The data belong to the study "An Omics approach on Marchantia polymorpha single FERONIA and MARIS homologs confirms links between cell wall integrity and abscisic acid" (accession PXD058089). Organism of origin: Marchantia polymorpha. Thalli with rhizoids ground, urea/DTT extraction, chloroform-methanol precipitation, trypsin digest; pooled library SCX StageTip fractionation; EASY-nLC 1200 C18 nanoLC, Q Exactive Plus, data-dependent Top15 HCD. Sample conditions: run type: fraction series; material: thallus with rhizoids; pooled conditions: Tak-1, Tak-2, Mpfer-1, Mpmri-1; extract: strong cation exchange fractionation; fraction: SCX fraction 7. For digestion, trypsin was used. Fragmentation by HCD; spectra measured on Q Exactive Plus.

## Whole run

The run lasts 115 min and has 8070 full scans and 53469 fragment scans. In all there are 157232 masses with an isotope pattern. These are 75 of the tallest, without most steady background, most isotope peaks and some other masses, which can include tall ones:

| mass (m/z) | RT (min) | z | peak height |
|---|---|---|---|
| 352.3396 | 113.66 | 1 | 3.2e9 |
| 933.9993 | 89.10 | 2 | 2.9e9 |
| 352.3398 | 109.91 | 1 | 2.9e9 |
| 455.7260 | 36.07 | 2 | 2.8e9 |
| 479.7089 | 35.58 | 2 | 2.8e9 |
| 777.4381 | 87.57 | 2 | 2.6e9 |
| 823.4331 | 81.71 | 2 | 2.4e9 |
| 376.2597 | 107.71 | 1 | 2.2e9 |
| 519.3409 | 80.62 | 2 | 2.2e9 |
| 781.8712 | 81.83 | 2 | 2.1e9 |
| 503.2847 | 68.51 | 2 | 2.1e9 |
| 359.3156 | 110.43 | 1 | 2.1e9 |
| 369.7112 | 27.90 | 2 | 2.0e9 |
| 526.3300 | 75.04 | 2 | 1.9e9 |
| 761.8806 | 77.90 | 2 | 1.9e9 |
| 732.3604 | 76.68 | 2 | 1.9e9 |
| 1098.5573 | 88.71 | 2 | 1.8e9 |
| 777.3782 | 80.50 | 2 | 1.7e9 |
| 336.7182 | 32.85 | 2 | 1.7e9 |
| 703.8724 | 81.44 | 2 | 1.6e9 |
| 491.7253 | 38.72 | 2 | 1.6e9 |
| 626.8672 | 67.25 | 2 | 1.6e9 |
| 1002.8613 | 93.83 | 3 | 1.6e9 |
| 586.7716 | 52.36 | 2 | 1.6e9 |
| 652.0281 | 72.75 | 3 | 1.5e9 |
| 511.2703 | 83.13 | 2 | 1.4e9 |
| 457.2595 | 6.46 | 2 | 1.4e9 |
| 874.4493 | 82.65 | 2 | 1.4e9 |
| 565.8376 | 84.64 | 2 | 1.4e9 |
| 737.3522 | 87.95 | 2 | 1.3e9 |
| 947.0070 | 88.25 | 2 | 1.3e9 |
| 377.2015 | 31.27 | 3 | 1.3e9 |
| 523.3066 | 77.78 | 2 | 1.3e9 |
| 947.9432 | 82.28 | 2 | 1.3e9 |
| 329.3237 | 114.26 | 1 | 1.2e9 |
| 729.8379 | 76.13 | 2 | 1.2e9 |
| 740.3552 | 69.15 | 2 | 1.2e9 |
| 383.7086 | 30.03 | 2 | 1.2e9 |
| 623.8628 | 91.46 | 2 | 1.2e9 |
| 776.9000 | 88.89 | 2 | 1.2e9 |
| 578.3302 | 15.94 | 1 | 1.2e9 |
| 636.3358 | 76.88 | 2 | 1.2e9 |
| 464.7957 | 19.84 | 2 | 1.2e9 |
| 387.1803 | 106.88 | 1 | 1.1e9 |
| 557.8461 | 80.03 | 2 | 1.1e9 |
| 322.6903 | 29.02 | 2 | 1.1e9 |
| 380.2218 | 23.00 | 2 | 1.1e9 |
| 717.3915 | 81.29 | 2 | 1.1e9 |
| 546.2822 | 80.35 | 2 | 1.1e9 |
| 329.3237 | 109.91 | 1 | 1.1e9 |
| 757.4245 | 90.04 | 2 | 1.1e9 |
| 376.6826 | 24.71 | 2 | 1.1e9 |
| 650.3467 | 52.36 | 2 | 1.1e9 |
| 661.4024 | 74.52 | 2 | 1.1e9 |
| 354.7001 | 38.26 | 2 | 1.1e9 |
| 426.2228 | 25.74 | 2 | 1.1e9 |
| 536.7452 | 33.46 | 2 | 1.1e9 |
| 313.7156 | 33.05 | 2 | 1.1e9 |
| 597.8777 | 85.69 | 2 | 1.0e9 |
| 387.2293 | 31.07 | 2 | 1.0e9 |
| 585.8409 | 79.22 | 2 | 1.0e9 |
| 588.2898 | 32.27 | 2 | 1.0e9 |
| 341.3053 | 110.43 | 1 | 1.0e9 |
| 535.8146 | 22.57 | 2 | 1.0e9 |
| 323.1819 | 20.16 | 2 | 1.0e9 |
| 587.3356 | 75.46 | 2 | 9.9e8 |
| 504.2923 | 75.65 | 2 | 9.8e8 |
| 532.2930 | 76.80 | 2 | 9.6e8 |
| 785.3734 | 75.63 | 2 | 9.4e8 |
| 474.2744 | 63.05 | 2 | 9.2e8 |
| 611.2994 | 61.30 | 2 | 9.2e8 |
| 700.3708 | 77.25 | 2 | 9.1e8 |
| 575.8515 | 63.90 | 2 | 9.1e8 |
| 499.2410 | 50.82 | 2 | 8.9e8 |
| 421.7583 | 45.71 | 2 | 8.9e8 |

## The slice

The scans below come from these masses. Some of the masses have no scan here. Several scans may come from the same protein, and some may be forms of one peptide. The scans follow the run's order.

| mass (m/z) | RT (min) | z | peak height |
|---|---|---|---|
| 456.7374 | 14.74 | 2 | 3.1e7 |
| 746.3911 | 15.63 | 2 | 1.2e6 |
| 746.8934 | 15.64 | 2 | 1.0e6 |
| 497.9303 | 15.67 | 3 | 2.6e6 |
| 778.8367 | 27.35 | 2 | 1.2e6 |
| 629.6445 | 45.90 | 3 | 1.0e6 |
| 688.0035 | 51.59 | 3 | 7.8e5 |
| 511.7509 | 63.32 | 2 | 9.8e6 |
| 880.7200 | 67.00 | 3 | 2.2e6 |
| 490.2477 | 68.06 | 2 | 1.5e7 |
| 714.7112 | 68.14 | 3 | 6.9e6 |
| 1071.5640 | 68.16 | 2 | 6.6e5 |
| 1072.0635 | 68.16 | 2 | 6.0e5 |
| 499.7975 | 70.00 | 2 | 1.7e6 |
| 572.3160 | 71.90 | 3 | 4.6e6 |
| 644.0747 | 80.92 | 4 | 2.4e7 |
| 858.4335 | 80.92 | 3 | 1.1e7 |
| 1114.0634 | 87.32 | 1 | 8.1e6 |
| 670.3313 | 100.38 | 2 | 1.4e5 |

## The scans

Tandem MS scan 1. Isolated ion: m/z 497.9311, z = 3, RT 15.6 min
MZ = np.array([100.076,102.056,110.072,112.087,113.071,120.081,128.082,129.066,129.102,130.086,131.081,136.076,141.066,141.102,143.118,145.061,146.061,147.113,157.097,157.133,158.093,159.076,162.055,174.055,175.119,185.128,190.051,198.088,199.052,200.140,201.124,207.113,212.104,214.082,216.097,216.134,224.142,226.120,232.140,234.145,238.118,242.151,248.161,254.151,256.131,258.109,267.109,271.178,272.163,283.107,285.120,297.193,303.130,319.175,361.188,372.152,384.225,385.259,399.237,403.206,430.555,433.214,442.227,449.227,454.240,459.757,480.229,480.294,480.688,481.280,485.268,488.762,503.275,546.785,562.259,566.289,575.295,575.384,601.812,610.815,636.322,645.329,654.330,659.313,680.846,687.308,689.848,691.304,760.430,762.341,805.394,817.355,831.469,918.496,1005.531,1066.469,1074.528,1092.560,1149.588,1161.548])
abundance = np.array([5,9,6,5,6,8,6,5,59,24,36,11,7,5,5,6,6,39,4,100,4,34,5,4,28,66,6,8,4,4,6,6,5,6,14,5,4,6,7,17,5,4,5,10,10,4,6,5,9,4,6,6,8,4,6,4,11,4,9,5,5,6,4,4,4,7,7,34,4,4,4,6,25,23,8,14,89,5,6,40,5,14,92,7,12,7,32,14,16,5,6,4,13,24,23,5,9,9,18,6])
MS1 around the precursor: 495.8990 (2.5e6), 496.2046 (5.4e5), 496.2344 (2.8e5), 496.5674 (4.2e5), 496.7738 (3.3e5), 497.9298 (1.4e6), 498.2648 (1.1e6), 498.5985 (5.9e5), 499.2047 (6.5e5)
Fragment assignments: 157.133 is a2, 654.330 is y14^2, 575.295 is y12^2, 185.128 is b2, 129.102 is y1-H2O, 610.815 is y13^2, 147.113 is y1, 131.081 is AS-CO internal, 159.076 is AS internal, 689.848 is y15^2, 918.496 is y9, 130.086 is y1-NH3, 546.785 is y11^2, 1005.531 is y10, 1149.588 is y12, 234.145 is y2, 760.430 is y7, 216.097 is SAG internal, 566.289 is y12-H2O^2, 645.329 is y14-H2O^2, 831.469 is y8, 680.846 is y15-H2O^2, 254.151 is b3-H2O, 272.163 is b3, 1092.560 is y11, 303.130 is SAGS internal, 198.088 is SAG-H2O internal, 459.757 is y9^2, 141.066 is AS-H2O internal, 145.061 is GS internal, 601.812 is y13-H2O^2, 112.087 is immonium R-NH3, 216.134 is y2-H2O, 129.066 is AG internal, 485.268 is y5-H2O
Likeliest peptide: LASAGSSSATRPTASK - near certain

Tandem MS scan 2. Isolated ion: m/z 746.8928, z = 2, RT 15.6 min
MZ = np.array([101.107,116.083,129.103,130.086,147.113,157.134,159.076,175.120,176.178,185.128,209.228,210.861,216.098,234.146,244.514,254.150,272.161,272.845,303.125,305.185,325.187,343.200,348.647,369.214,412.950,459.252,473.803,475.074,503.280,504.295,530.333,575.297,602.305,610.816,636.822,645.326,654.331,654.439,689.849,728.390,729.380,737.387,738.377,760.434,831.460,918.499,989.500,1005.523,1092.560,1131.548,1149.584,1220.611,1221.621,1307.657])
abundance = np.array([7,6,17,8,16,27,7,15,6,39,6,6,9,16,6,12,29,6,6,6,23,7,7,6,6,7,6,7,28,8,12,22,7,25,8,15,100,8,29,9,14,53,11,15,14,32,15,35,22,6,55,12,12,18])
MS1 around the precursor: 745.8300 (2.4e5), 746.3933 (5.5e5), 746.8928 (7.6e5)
Fragment assignments: 654.331 is y14^2, 1149.584 is y12, 737.387 is prec-H2O^2, 185.128 is b2, 1005.523 is y10, 918.499 is y9, 272.161 is b3, 689.849 is y15^2, 503.280 is y5, 157.134 is a2, 610.816 is y13^2, 325.187 is b4-H2O, 1092.560 is y11, 575.297 is y12^2, 1307.657 is y14, 129.103 is y1-H2O, 147.113 is y1, 234.146 is y2, 645.326 is y14-H2O^2, 760.434 is y7, 989.500 is b11, 831.460 is y8, 1221.621 is y13 iso1, 254.150 is b3-H2O, 1220.611 is y13, 216.098 is SAG internal, 130.086 is y1-NH3, 101.107 is immonium K, 159.076 is AS internal, 602.305 is y13-NH3^2, 343.200 is b4, 305.185 is y3
Likeliest peptide: LASAGSSSATRPTASK isolated at M+1 - near certain

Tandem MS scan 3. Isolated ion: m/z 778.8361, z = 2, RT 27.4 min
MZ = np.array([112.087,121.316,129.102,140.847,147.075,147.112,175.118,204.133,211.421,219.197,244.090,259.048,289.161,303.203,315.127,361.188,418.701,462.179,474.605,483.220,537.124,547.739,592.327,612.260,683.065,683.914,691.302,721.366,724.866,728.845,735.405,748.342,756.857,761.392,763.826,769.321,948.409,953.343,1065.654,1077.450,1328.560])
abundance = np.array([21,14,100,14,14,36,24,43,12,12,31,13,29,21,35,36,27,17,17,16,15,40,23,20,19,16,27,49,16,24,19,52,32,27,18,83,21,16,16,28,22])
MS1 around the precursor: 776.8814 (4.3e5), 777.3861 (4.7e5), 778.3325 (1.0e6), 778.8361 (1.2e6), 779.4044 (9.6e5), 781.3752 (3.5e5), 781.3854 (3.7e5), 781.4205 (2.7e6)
Fragment assignments: -
Likeliest peptide: none found

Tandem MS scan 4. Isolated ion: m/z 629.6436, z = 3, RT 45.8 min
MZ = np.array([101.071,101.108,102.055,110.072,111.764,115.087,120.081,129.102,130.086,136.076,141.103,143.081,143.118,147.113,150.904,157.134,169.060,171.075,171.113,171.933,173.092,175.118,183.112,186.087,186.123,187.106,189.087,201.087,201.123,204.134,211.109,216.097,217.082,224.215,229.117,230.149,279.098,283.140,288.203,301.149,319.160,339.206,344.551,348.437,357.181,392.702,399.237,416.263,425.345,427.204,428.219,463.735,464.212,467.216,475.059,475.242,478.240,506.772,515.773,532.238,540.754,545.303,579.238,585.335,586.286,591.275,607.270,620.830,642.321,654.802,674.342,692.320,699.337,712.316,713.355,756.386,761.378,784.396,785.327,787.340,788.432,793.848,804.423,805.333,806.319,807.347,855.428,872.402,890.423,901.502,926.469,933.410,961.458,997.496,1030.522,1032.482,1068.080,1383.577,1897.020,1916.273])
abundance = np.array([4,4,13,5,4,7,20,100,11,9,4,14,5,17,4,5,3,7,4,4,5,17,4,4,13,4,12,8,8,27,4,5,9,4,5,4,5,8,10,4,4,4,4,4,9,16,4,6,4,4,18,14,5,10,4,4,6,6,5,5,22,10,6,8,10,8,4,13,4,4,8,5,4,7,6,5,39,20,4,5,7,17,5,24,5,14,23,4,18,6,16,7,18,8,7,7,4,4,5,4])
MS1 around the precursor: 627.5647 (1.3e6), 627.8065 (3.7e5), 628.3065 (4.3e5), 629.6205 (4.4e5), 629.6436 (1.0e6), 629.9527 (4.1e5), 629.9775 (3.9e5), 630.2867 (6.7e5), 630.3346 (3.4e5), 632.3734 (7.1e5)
Fragment assignments: 761.378 is y6, 855.428 is b8, 120.081 is b2-NH3^2, 784.396 is b7, 890.423 is y7, 961.458 is y8, 428.219 is b8^2, 175.118 is y1, 926.469 is b9, 392.702 is b7^2, 463.735 is b9^2, 102.055 is immonium E, 545.303 is y4, 288.203 is y2, 357.181 is b6^2, 997.496 is b10, 674.342 is y5, 1032.482 is y9, 713.355 is b6, 416.263 is y3, 101.071 is immonium Q, 872.402 is y7-H2O, 642.321 is b5, 399.237 is y3-NH3
Likeliest peptide: VREQEAAAAAESEEQLR - near certain
Probable co-eluting peptide: DGKYDLDFKEENNDGK, charge 3, m/z 629.62; its peaks: 147.113 is y1, 204.134 is y2, 301.149 is b3, 319.160 is y3, 464.212 is b4, 579.238 is b5, 692.320 is b6, 805.333 is y7, 807.347 is b7

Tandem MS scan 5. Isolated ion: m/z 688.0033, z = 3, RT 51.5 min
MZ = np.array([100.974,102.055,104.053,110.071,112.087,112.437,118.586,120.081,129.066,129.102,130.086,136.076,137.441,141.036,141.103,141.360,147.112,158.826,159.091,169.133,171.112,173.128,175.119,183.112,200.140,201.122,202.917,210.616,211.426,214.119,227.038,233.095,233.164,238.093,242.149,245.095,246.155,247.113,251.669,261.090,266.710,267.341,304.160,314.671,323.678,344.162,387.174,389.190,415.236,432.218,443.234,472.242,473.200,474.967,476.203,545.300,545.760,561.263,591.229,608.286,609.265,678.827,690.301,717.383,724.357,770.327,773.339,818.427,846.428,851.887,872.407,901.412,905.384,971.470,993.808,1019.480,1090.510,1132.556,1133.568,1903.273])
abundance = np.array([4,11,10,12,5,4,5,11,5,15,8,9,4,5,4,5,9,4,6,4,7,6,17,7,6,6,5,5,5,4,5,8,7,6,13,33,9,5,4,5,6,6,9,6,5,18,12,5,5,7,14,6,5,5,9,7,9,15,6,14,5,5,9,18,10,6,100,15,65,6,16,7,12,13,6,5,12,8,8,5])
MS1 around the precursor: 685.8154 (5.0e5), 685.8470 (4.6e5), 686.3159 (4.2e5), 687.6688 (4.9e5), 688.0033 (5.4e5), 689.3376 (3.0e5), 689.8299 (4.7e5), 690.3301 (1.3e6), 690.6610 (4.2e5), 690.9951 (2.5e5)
Fragment assignments: 773.339 is y7, 846.428 is b8, 245.095 is PM(ox) internal, 717.383 is b7, 344.162 is PM(ox)V internal, 175.119 is y1, 872.407 is y8, 561.263 is y5, 818.427 is a8, 443.234 is PM(ox)VV internal, 608.286 is y11^2, 971.470 is y9, 387.174 is y7^2, 1090.510 is b10, 102.055 is immonium E, 104.053 is immonium M, 545.760 is b10^2, 246.155 is y2, 432.218 is b4, 183.112 is SI-H2O internal, 545.300 is b5, 314.671 is b6-H2O^2, 472.242 is b9^2, 201.122 is SI internal, 173.128 is SI-CO internal, 323.678 is b6^2, 112.087 is immonium R-NH3
Likeliest peptide: RSTSITAEPM(ox)VVPDEGEAR isolated at M+1 - near certain

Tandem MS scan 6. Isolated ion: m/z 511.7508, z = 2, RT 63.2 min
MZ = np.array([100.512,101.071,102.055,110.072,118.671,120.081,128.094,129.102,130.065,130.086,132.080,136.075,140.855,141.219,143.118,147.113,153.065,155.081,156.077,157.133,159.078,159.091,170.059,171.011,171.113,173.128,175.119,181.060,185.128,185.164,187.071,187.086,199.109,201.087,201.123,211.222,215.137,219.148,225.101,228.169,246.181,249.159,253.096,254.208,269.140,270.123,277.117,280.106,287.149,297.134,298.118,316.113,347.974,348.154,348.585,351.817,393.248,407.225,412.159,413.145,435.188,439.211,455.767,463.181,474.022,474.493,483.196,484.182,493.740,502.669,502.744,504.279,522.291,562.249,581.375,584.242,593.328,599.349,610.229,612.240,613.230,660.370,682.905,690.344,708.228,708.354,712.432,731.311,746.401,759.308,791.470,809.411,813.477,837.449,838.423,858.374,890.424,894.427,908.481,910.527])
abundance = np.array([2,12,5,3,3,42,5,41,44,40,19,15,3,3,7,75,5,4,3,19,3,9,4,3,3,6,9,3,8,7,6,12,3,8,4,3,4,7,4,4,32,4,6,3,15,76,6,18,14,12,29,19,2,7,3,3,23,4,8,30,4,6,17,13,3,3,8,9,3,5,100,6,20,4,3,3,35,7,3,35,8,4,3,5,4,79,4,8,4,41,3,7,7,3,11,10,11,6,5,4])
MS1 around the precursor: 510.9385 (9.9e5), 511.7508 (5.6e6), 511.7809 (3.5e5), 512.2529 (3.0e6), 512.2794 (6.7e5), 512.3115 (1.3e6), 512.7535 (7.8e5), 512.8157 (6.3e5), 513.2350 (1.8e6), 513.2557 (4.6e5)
Fragment assignments: 502.744 is prec-H2O^2, 708.354 is y6, 147.113 is y1, 120.081 is immonium F, 129.102 is y1-H2O, 759.308 is b6-H2O, 130.086 is y1-NH3, 593.328 is y5, 612.240 is b5-H2O, 246.181 is y2, 413.145 is b3-NH3, 298.118 is b2-NH3, 393.248 is y3, 522.291 is y4, 316.113 is DAE internal, 287.149 is a2, 463.181 is DAEF internal, 297.134 is b2-H2O, 101.071 is a1, 858.374 is b7-H2O, 484.182 is b4-NH3, 159.091 is immonium W, 412.159 is b3-H2O, 483.196 is b4-H2O, 201.087 is AE internal, 613.230 is b5-NH3, 348.154 is AEF internal, 187.071 is DA internal, 439.211 is y7-NH3^2, 277.117 is EF internal, 894.427 is y7, 504.279 is y4-H2O, 690.344 is y6-H2O, 102.055 is immonium E, 228.169 is y2-H2O, 159.078 is DA-CO internal
Likeliest peptide: QWDAEFVK - near certain

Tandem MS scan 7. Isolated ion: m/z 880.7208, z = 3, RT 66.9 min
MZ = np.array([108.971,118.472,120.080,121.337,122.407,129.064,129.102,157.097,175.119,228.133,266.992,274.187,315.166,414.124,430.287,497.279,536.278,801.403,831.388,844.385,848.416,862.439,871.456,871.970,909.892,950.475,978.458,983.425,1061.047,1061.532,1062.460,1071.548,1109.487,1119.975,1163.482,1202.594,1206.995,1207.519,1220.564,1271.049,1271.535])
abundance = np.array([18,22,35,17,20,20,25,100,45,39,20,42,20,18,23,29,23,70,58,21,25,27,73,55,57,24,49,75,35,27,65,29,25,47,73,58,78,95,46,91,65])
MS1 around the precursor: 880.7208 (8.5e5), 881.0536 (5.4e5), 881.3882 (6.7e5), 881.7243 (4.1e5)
Fragment assignments: 157.097 is b2, 1271.049 is y23^2, 1206.995 is y21^2, 983.425 is y16^2, 1163.482 is y20^2, 1062.460 is y18^2, 909.892 is y15^2, 1119.975 is y19^2, 175.119 is y1, 228.133 is b3, 120.080 is immonium F, 1071.548 is y9, 129.102 is a2, 536.278 is y9^2, 430.287 is y3, 844.385 is y14^2, 315.166 is b4, 129.064 is GA internal
Likeliest peptide: VGASSDSAFMQEDEDNPSIDDVRR - near certain

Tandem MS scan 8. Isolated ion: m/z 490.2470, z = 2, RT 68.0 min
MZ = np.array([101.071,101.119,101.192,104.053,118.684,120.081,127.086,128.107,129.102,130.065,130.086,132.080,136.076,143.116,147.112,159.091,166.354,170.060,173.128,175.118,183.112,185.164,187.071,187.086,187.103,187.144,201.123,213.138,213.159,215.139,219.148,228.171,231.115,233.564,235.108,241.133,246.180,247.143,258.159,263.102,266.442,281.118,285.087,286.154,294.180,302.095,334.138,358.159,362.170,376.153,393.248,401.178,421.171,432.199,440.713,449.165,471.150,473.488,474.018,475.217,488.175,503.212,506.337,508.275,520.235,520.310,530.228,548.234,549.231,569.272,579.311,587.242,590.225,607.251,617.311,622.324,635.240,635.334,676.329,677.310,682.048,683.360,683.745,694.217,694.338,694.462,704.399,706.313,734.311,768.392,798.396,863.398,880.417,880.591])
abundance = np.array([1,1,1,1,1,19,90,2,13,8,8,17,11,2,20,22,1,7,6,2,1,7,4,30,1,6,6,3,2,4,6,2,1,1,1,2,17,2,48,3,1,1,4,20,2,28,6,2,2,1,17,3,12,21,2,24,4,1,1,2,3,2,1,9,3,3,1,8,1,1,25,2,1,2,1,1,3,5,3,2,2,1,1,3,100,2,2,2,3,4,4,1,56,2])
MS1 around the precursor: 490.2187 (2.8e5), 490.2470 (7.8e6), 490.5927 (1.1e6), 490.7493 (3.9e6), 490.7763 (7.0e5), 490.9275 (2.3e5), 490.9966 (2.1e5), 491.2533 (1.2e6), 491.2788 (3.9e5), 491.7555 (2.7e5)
Fragment assignments: 694.338 is y6, 880.417 is y7, 258.159 is a2, 302.095 is DAD internal, 579.311 is y5, 449.165 is DADF internal, 159.091 is immonium W, 432.199 is y7-NH3^2, 286.154 is b2, 147.112 is y1, 120.081 is immonium F, 393.248 is y3, 246.180 is y2, 129.102 is y1-H2O, 508.275 is y4, 130.086 is y1-NH3, 334.138 is ADF internal, 219.148 is FV-CO internal, 187.071 is DA internal, 734.311 is b6, 488.175 is WDAD internal, 401.178 is b3, 263.102 is DF internal, 676.329 is y6-H2O, 362.170 is DFV internal, 440.713 is y7^2, 706.313 is a6, 247.143 is FV internal, 228.171 is y2-H2O, 587.242 is b5, 677.310 is y6-NH3, 863.398 is y7-NH3, 235.108 is DF-CO internal
Likeliest peptide: VWDADFVK - near certain

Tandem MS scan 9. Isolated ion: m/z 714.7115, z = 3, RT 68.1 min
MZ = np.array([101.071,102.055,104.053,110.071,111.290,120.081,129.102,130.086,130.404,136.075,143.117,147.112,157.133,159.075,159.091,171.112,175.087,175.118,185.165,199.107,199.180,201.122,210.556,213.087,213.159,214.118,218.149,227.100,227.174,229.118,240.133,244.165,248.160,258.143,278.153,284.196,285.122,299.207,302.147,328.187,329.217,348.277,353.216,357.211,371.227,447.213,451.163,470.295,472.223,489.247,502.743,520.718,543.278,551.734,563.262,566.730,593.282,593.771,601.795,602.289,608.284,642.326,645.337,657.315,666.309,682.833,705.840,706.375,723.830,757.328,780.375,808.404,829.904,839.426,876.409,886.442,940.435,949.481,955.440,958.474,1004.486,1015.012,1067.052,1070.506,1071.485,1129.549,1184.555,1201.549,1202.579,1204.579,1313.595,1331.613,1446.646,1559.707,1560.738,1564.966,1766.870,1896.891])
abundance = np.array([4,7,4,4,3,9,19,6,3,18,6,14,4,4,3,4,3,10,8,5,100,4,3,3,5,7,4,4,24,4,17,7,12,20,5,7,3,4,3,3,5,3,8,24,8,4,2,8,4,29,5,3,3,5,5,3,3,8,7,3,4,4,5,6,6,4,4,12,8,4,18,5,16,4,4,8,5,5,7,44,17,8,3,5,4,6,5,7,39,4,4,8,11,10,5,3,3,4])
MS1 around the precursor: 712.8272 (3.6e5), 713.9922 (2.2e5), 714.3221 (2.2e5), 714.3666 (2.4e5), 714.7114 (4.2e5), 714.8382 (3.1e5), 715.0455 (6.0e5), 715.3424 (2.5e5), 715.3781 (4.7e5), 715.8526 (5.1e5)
Fragment assignments: 199.180 is a2, 958.474 is y18^2, 1202.579 is y11, 227.174 is b2, 357.211 is GSLV internal, 258.143 is KE internal, 129.102 is y1-H2O, 780.375 is y14^2, 240.133 is KE-H2O internal, 1004.486 is y9, 829.904 is y15^2, 147.112 is y1, 248.160 is y2, 1446.646 is y13, 886.442 is y16^2, 723.830 is y13^2, 185.165 is LV-CO internal, 1331.613 is y12, 1015.012 is y19^2, 371.227 is b4, 353.216 is b4-H2O, 601.795 is y11^2, 284.196 is b3, 102.055 is immonium E, 143.117 is IG-CO internal, 130.086 is y1-NH3, 666.309 is y12^2, 657.315 is y12-H2O^2, 563.262 is y5, 502.743 is y9^2, 949.481 is y18-H2O^2, 1184.555 is y11-H2O, 199.107 is PT internal, 213.159 is LV internal, 171.112 is IG internal, 201.122 is SL internal, 1313.595 is y12-H2O, 227.100 is EP internal, 229.118 is ID internal, 593.282 is y11-NH3^2, 328.187 is VID internal
Likeliest peptide: IIGSLVIDEPTPSKEGEETK - near certain

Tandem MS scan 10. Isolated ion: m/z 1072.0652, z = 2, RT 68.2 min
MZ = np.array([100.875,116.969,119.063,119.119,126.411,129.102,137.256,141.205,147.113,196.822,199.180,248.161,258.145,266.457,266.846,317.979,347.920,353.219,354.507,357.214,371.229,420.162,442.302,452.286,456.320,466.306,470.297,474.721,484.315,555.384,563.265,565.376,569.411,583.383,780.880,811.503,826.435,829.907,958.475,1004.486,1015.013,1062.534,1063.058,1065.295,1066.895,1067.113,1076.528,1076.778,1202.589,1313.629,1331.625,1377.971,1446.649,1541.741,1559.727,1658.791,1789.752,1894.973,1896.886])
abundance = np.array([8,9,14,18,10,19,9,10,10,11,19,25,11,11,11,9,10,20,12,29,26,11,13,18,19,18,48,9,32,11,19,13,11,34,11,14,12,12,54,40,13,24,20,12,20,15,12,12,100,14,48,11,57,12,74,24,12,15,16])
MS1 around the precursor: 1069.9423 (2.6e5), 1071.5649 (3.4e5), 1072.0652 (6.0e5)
Fragment assignments: 1202.589 is y11, 1559.727 is y14, 1446.649 is y13, 958.475 is y18^2, 1331.625 is y12, 1004.486 is y9, 583.383 is b6, 484.315 is b5, 357.214 is GSLV internal, 371.229 is b4, 248.161 is y2, 1658.791 is y15, 353.219 is b4-H2O, 1063.058 is prec-NH3^2, 199.180 is a2, 563.265 is y5, 129.102 is y1-H2O, 456.320 is a5, 466.306 is b5-H2O, 1894.973 is b18, 1313.629 is y12-H2O, 811.503 is b8, 1015.013 is y19^2, 565.376 is b6-H2O, 829.907 is y15^2, 1541.741 is y14-H2O, 258.145 is KE internal, 555.384 is a6, 147.113 is y1
Likeliest peptide: IIGSLVIDEPTPSKEGEETK isolated at M+1 - near certain

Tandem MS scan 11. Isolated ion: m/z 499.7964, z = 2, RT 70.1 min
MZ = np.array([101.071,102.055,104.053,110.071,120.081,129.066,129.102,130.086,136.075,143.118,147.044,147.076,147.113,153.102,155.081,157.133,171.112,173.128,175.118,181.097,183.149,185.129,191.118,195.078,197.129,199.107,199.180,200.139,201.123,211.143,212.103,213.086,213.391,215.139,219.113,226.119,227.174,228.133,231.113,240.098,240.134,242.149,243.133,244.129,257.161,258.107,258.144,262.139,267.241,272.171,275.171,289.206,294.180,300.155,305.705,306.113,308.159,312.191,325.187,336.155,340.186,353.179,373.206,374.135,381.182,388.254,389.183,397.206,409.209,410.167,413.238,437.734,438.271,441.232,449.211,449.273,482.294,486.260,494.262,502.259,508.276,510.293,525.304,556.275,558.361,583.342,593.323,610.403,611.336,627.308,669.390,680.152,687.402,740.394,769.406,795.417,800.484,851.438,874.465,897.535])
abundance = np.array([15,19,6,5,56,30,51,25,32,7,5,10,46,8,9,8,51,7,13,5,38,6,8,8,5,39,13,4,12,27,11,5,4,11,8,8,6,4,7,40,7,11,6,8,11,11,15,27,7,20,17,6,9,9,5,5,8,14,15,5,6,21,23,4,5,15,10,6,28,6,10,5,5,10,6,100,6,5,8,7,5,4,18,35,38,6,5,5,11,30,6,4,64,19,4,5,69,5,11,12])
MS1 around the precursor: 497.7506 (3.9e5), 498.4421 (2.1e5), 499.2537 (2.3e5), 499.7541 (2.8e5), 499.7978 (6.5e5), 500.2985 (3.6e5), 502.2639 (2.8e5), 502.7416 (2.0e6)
Fragment assignments: 449.273 is y8^2, 800.484 is y7, 687.402 is y6, 171.112 is a2, 129.102 is y1-H2O, 147.113 is y1, 199.107 is b2, 558.361 is y5, 130.086 is y1-NH3, 102.055 is immonium E, 275.171 is y2, 101.071 is immonium Q, 388.254 is y3, 258.144 is y2-NH3, 312.191 is b3, 897.535 is y8, 611.336 is b6, 257.161 is y2-H2O, 441.232 is b4, 413.238 is a4, 300.155 is LEG internal, 294.180 is b3-H2O, 340.186 is PLE internal, 669.390 is y6-H2O, 583.342 is a6, 397.206 is PLEG internal, 181.097 is b2-H2O, 593.323 is b6-H2O, 510.293 is PLEGL internal
Likeliest peptide: TPLEGLLQK - near certain

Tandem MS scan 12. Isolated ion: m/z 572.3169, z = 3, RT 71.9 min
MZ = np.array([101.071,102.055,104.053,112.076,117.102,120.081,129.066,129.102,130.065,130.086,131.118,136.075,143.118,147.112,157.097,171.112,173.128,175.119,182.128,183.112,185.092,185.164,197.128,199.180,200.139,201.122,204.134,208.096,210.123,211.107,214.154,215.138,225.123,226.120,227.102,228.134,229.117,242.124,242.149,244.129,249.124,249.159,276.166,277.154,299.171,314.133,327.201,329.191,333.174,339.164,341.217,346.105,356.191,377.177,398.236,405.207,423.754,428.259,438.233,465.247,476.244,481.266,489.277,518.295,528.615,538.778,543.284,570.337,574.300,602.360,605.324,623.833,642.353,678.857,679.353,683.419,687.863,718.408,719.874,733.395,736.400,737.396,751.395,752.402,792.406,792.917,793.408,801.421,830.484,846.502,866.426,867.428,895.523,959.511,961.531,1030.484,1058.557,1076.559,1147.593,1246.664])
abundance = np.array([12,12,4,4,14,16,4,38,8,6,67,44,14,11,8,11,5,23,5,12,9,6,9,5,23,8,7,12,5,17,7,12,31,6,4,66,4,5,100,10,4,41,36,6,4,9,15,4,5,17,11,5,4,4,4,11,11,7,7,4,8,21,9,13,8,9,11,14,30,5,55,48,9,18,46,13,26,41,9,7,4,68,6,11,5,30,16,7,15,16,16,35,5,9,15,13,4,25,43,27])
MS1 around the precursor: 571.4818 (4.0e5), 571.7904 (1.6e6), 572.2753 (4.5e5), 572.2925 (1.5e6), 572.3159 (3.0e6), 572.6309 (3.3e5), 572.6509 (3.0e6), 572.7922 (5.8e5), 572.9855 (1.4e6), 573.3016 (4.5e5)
Fragment assignments: 242.149 is b2, 737.396 is y13^2, 228.134 is QV internal, 605.324 is y5, 623.833 is y11^2, 679.353 is y12-NH3^2, 1147.593 is y10, 718.408 is y6, 276.166 is y2, 225.123 is b2-NH3, 574.300 is y10^2, 792.917 is y14-NH3^2, 1246.664 is y11, 687.863 is y12^2, 1076.559 is y9, 175.119 is y1, 200.139 is QV-CO internal, 481.266 is y8^2, 678.857 is y12-H2O^2, 846.502 is y7, 327.201 is VQV internal, 961.531 is y8, 143.118 is VA-CO internal, 518.295 is y4, 102.055 is immonium E, 101.071 is immonium Q, 183.112 is LS-H2O internal, 171.112 is VA internal, 341.217 is b3, 405.207 is y3, 423.754 is y7^2, 244.129 is DK internal, 538.778 is y9^2, 201.122 is LS internal, 801.421 is y14^2, 214.154 is a2, 173.128 is LS-CO internal, 736.400 is b7-H2O, 299.171 is QVA internal, 356.191 is QVQ internal, 398.236 is VQVA internal
Likeliest peptide: LQVQVADDKLSLETR - near certain

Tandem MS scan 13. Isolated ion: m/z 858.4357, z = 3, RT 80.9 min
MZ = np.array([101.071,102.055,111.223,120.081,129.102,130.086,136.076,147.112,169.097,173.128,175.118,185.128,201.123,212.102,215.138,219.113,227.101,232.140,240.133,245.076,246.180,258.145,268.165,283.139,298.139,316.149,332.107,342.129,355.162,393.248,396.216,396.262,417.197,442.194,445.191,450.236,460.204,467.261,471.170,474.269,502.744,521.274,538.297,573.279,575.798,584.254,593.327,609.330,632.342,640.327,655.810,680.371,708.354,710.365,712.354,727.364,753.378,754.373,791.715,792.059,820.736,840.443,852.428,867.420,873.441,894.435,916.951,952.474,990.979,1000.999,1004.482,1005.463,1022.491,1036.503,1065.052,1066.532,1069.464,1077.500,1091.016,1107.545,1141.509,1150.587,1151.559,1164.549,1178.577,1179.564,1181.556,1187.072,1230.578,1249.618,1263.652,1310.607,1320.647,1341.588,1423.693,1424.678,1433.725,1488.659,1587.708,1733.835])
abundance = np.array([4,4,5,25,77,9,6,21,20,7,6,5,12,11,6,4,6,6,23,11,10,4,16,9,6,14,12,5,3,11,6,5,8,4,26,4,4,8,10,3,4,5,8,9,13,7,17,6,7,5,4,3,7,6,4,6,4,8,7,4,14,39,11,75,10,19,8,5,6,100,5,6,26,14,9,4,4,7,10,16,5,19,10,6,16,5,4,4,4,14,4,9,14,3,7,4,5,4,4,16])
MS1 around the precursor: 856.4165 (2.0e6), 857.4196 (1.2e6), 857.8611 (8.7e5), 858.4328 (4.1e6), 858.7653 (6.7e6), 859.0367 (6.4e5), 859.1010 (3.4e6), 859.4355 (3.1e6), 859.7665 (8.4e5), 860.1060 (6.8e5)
Compared with scan 6, this peptide measures about 1550.80 Da heavier. Shared peaks include scan 6's y1, y2, y3, y5, y6 and y7.
Fragment assignments: 1000.999 is y17^2, 129.102 is y1-H2O, 867.420 is y14^2, 840.443 is b8, 445.191 is b4, 1022.491 is y8, 120.081 is immonium F, 240.133 is EK-H2O internal, 147.112 is y1, 169.097 is PA internal, 894.435 is y7, 1150.587 is y9, 593.327 is y5, 268.165 is PAV internal, 1178.577 is y20-NH3^2, 1733.835 is y14, 316.149 is b3, 820.736 is y21^3, 575.798 is y9^2, 201.123 is b2, 332.107 is SDE internal, 393.248 is y3, 245.076 is DE internal, 852.428 is prec-H2O^3, 471.170 is PEDE internal, 1091.016 is b19^2, 246.180 is y2, 130.086 is y1-NH3, 1310.607 is b12, 1065.052 is y18^2, 417.197 is a4, 916.951 is y15^2, 754.373 is y12^2, 632.342 is y10^2, 708.354 is y6, 173.128 is a2, 1423.693 is b13, 584.254 is PEDEI internal, 1164.549 is b20^2, 1005.463 is y8-NH3, 990.979 is b17^2, 298.139 is b3-H2O, 227.101 is PE internal, 952.474 is y16^2, 1004.482 is y8-H2O, 396.262 is KPAV internal, 342.129 is PED internal, 712.354 is b13^2, 1066.532 is b10, 753.378 is y19^3, 101.071 is immonium Q, 1181.556 is b11, 1187.072 is y20^2, 655.810 is b12^2, 258.145 is EK internal, 460.204 is SDEK internal, 502.744 is y8-H2O^2, 102.055 is immonium E
Likeliest peptide: ISDEKPAVPEDEIKQWDAEFVK - very likely

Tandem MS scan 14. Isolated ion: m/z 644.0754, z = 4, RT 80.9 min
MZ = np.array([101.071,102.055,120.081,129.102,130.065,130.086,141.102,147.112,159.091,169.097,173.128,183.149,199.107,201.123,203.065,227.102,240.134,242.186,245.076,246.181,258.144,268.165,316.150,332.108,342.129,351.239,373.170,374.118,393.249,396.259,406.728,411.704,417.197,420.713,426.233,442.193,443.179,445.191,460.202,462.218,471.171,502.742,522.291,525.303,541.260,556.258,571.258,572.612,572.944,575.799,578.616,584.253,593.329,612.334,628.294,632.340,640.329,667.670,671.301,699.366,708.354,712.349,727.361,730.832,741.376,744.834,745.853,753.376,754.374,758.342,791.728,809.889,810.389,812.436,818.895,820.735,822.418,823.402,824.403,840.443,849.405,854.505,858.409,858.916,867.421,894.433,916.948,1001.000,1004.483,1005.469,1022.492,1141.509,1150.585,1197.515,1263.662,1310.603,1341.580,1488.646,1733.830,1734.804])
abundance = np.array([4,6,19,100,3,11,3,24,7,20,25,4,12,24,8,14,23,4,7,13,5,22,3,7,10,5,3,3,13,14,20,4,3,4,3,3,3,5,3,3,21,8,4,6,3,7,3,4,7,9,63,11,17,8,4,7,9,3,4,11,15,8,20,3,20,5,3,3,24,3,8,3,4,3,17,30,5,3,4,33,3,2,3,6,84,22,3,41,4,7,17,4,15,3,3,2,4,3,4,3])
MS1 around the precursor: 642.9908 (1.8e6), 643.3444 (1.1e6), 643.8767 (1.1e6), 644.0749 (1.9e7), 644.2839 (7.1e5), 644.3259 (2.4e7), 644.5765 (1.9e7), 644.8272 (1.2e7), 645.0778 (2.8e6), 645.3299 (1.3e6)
The same neutral mass as scan 13, at another charge and at about the same time. Shared peaks include scan 13's y10^2, y12^2, y14, y14^2, y15^2, y17^2, y19^3 and y21^3.
Fragment assignments: 129.102 is y1-H2O, 867.421 is y14^2, 578.616 is y14^3, 1001.000 is y17^2, 840.443 is b8, 820.735 is y21^3, 173.128 is a2, 147.112 is y1, 754.374 is y12^2, 201.123 is b2, 240.134 is EK-H2O internal, 894.433 is y7, 268.165 is PAV internal, 471.171 is PEDE internal, 169.097 is PA internal, 741.376 is b7, 120.081 is immonium F, 818.895 is y13^2, 1022.492 is y8, 593.329 is y5, 1150.585 is y9, 708.354 is y6, 227.102 is PE internal, 396.259 is KPAV internal, 246.181 is y2, 393.249 is y3, 199.107 is PE-CO internal, 584.253 is PEDEI internal, 130.086 is y1-NH3, 342.129 is PED internal, 575.799 is y9^2, 712.349 is b13^2, 203.065 is SD internal, 502.742 is y8-H2O^2, 791.728 is y20^3, 632.340 is y10^2, 245.076 is DE internal, 1005.469 is y8-NH3, 332.108 is SDE internal, 159.091 is immonium W, 556.258 is b5-NH3, 858.916 is y14-NH3^2, 102.055 is immonium E, 445.191 is b4, 258.144 is EK internal, 1733.830 is y14, 810.389 is y13-NH3^2, 1004.483 is y8-H2O, 101.071 is immonium Q, 242.186 is IK internal, 522.291 is y4, 809.889 is y13-H2O^2, 1263.662 is y10, 745.853 is y12-NH3^2, 374.118 is EDE internal, 916.948 is y15^2, 316.150 is b3, 753.376 is y19^3, 417.197 is a4, 858.409 is y14-H2O^2, 460.202 is SDEK internal, 141.102 is PA-CO internal, 373.170 is DEK internal, 426.233 is EKPA internal, 667.670 is y17^3, 1310.603 is b12
Likeliest peptide: ISDEKPAVPEDEIKQWDAEFVK - near certain

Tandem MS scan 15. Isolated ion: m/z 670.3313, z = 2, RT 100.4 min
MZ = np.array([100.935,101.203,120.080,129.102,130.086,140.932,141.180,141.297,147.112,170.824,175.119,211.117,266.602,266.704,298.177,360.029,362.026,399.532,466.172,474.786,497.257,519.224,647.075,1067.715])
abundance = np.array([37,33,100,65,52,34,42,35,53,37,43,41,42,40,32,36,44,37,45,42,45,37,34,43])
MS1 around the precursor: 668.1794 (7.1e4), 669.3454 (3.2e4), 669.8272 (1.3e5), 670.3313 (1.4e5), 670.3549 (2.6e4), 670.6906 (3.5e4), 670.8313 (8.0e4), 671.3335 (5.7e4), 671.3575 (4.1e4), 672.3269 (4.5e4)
Fragment assignments: -
Likeliest peptide: not identified

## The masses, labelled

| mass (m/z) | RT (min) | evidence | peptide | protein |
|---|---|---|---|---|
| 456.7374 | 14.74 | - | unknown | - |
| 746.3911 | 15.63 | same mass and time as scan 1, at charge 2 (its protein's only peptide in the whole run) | LASAGSSSATRPTASK | Uncharacterized protein (A0A176W6P3) (rests on one peptide) |
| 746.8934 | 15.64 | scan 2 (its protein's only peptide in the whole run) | LASAGSSSATRPTASK isolated at M+1 | Uncharacterized protein (A0A176W6P3) (rests on one peptide) |
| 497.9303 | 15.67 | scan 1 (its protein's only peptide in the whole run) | LASAGSSSATRPTASK | Uncharacterized protein (A0A176W6P3) (rests on one peptide) |
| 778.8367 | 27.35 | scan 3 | unknown | - |
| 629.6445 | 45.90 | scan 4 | VREQEAAAAAESEEQLR | UBX domain-containing protein (A0AAF6AS76) |
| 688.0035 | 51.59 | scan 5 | RSTSITAEPM(ox)VVPDEGEAR isolated at M+1 | UBX domain-containing protein (A0AAF6AS76) |
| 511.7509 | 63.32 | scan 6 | QWDAEFVK | SKP1 component dimerisation domain-containing protein (A0A176WES8) |
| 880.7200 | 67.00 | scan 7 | VGASSDSAFMQEDEDNPSIDDVRR | UBX domain-containing protein (A0AAF6AS76) |
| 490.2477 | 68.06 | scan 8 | VWDADFVK | a variant or close relative of SKP1 component dimerisation domain-containing protein (A0A176WES8) |
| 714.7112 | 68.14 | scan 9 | IIGSLVIDEPTPSKEGEETK | Vacuolar protein sorting-associated protein 51 homolog (A0AAF6BNS7) |
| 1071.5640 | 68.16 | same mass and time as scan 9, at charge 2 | IIGSLVIDEPTPSKEGEETK | Vacuolar protein sorting-associated protein 51 homolog (A0AAF6BNS7) |
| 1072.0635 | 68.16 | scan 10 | IIGSLVIDEPTPSKEGEETK isolated at M+1 | Vacuolar protein sorting-associated protein 51 homolog (A0AAF6BNS7) |
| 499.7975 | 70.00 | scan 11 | TPLEGLLQK | Vacuolar protein sorting-associated protein 51 homolog (A0AAF6BNS7) |
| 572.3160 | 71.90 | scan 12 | LQVQVADDKLSLETR | Vacuolar protein sorting-associated protein 51 homolog (A0AAF6BNS7) |
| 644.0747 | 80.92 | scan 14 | ISDEKPAVPEDEIKQWDAEFVK | SKP1 component dimerisation domain-containing protein (A0A176WES8) |
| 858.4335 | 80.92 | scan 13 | ISDEKPAVPEDEIKQWDAEFVK | SKP1 component dimerisation domain-containing protein (A0A176WES8) |
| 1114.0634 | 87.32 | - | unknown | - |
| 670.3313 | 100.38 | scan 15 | unknown | - |

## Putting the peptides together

- Scans 4, 5 and 7: 3 peptides of UBX domain-containing protein (Mp_1g20270, A0AAF6AS76). These scans cover residues 463-486, 554-572 and 729-745 of its 859 residues.
- Scans 6, 8, 13 and 14: 3 peptides of SKP1 component dimerisation domain-containing protein (AXG93_4874s1110, A0A176WES8) or of its close relatives.
- Scans 9, 10, 11 and 12: 3 peptides of Vacuolar protein sorting-associated protein 51 homolog (Mp_6g05400, A0AAF6BNS7). These scans cover residues 60-68, 215-229 and 415-434 of its 800 residues.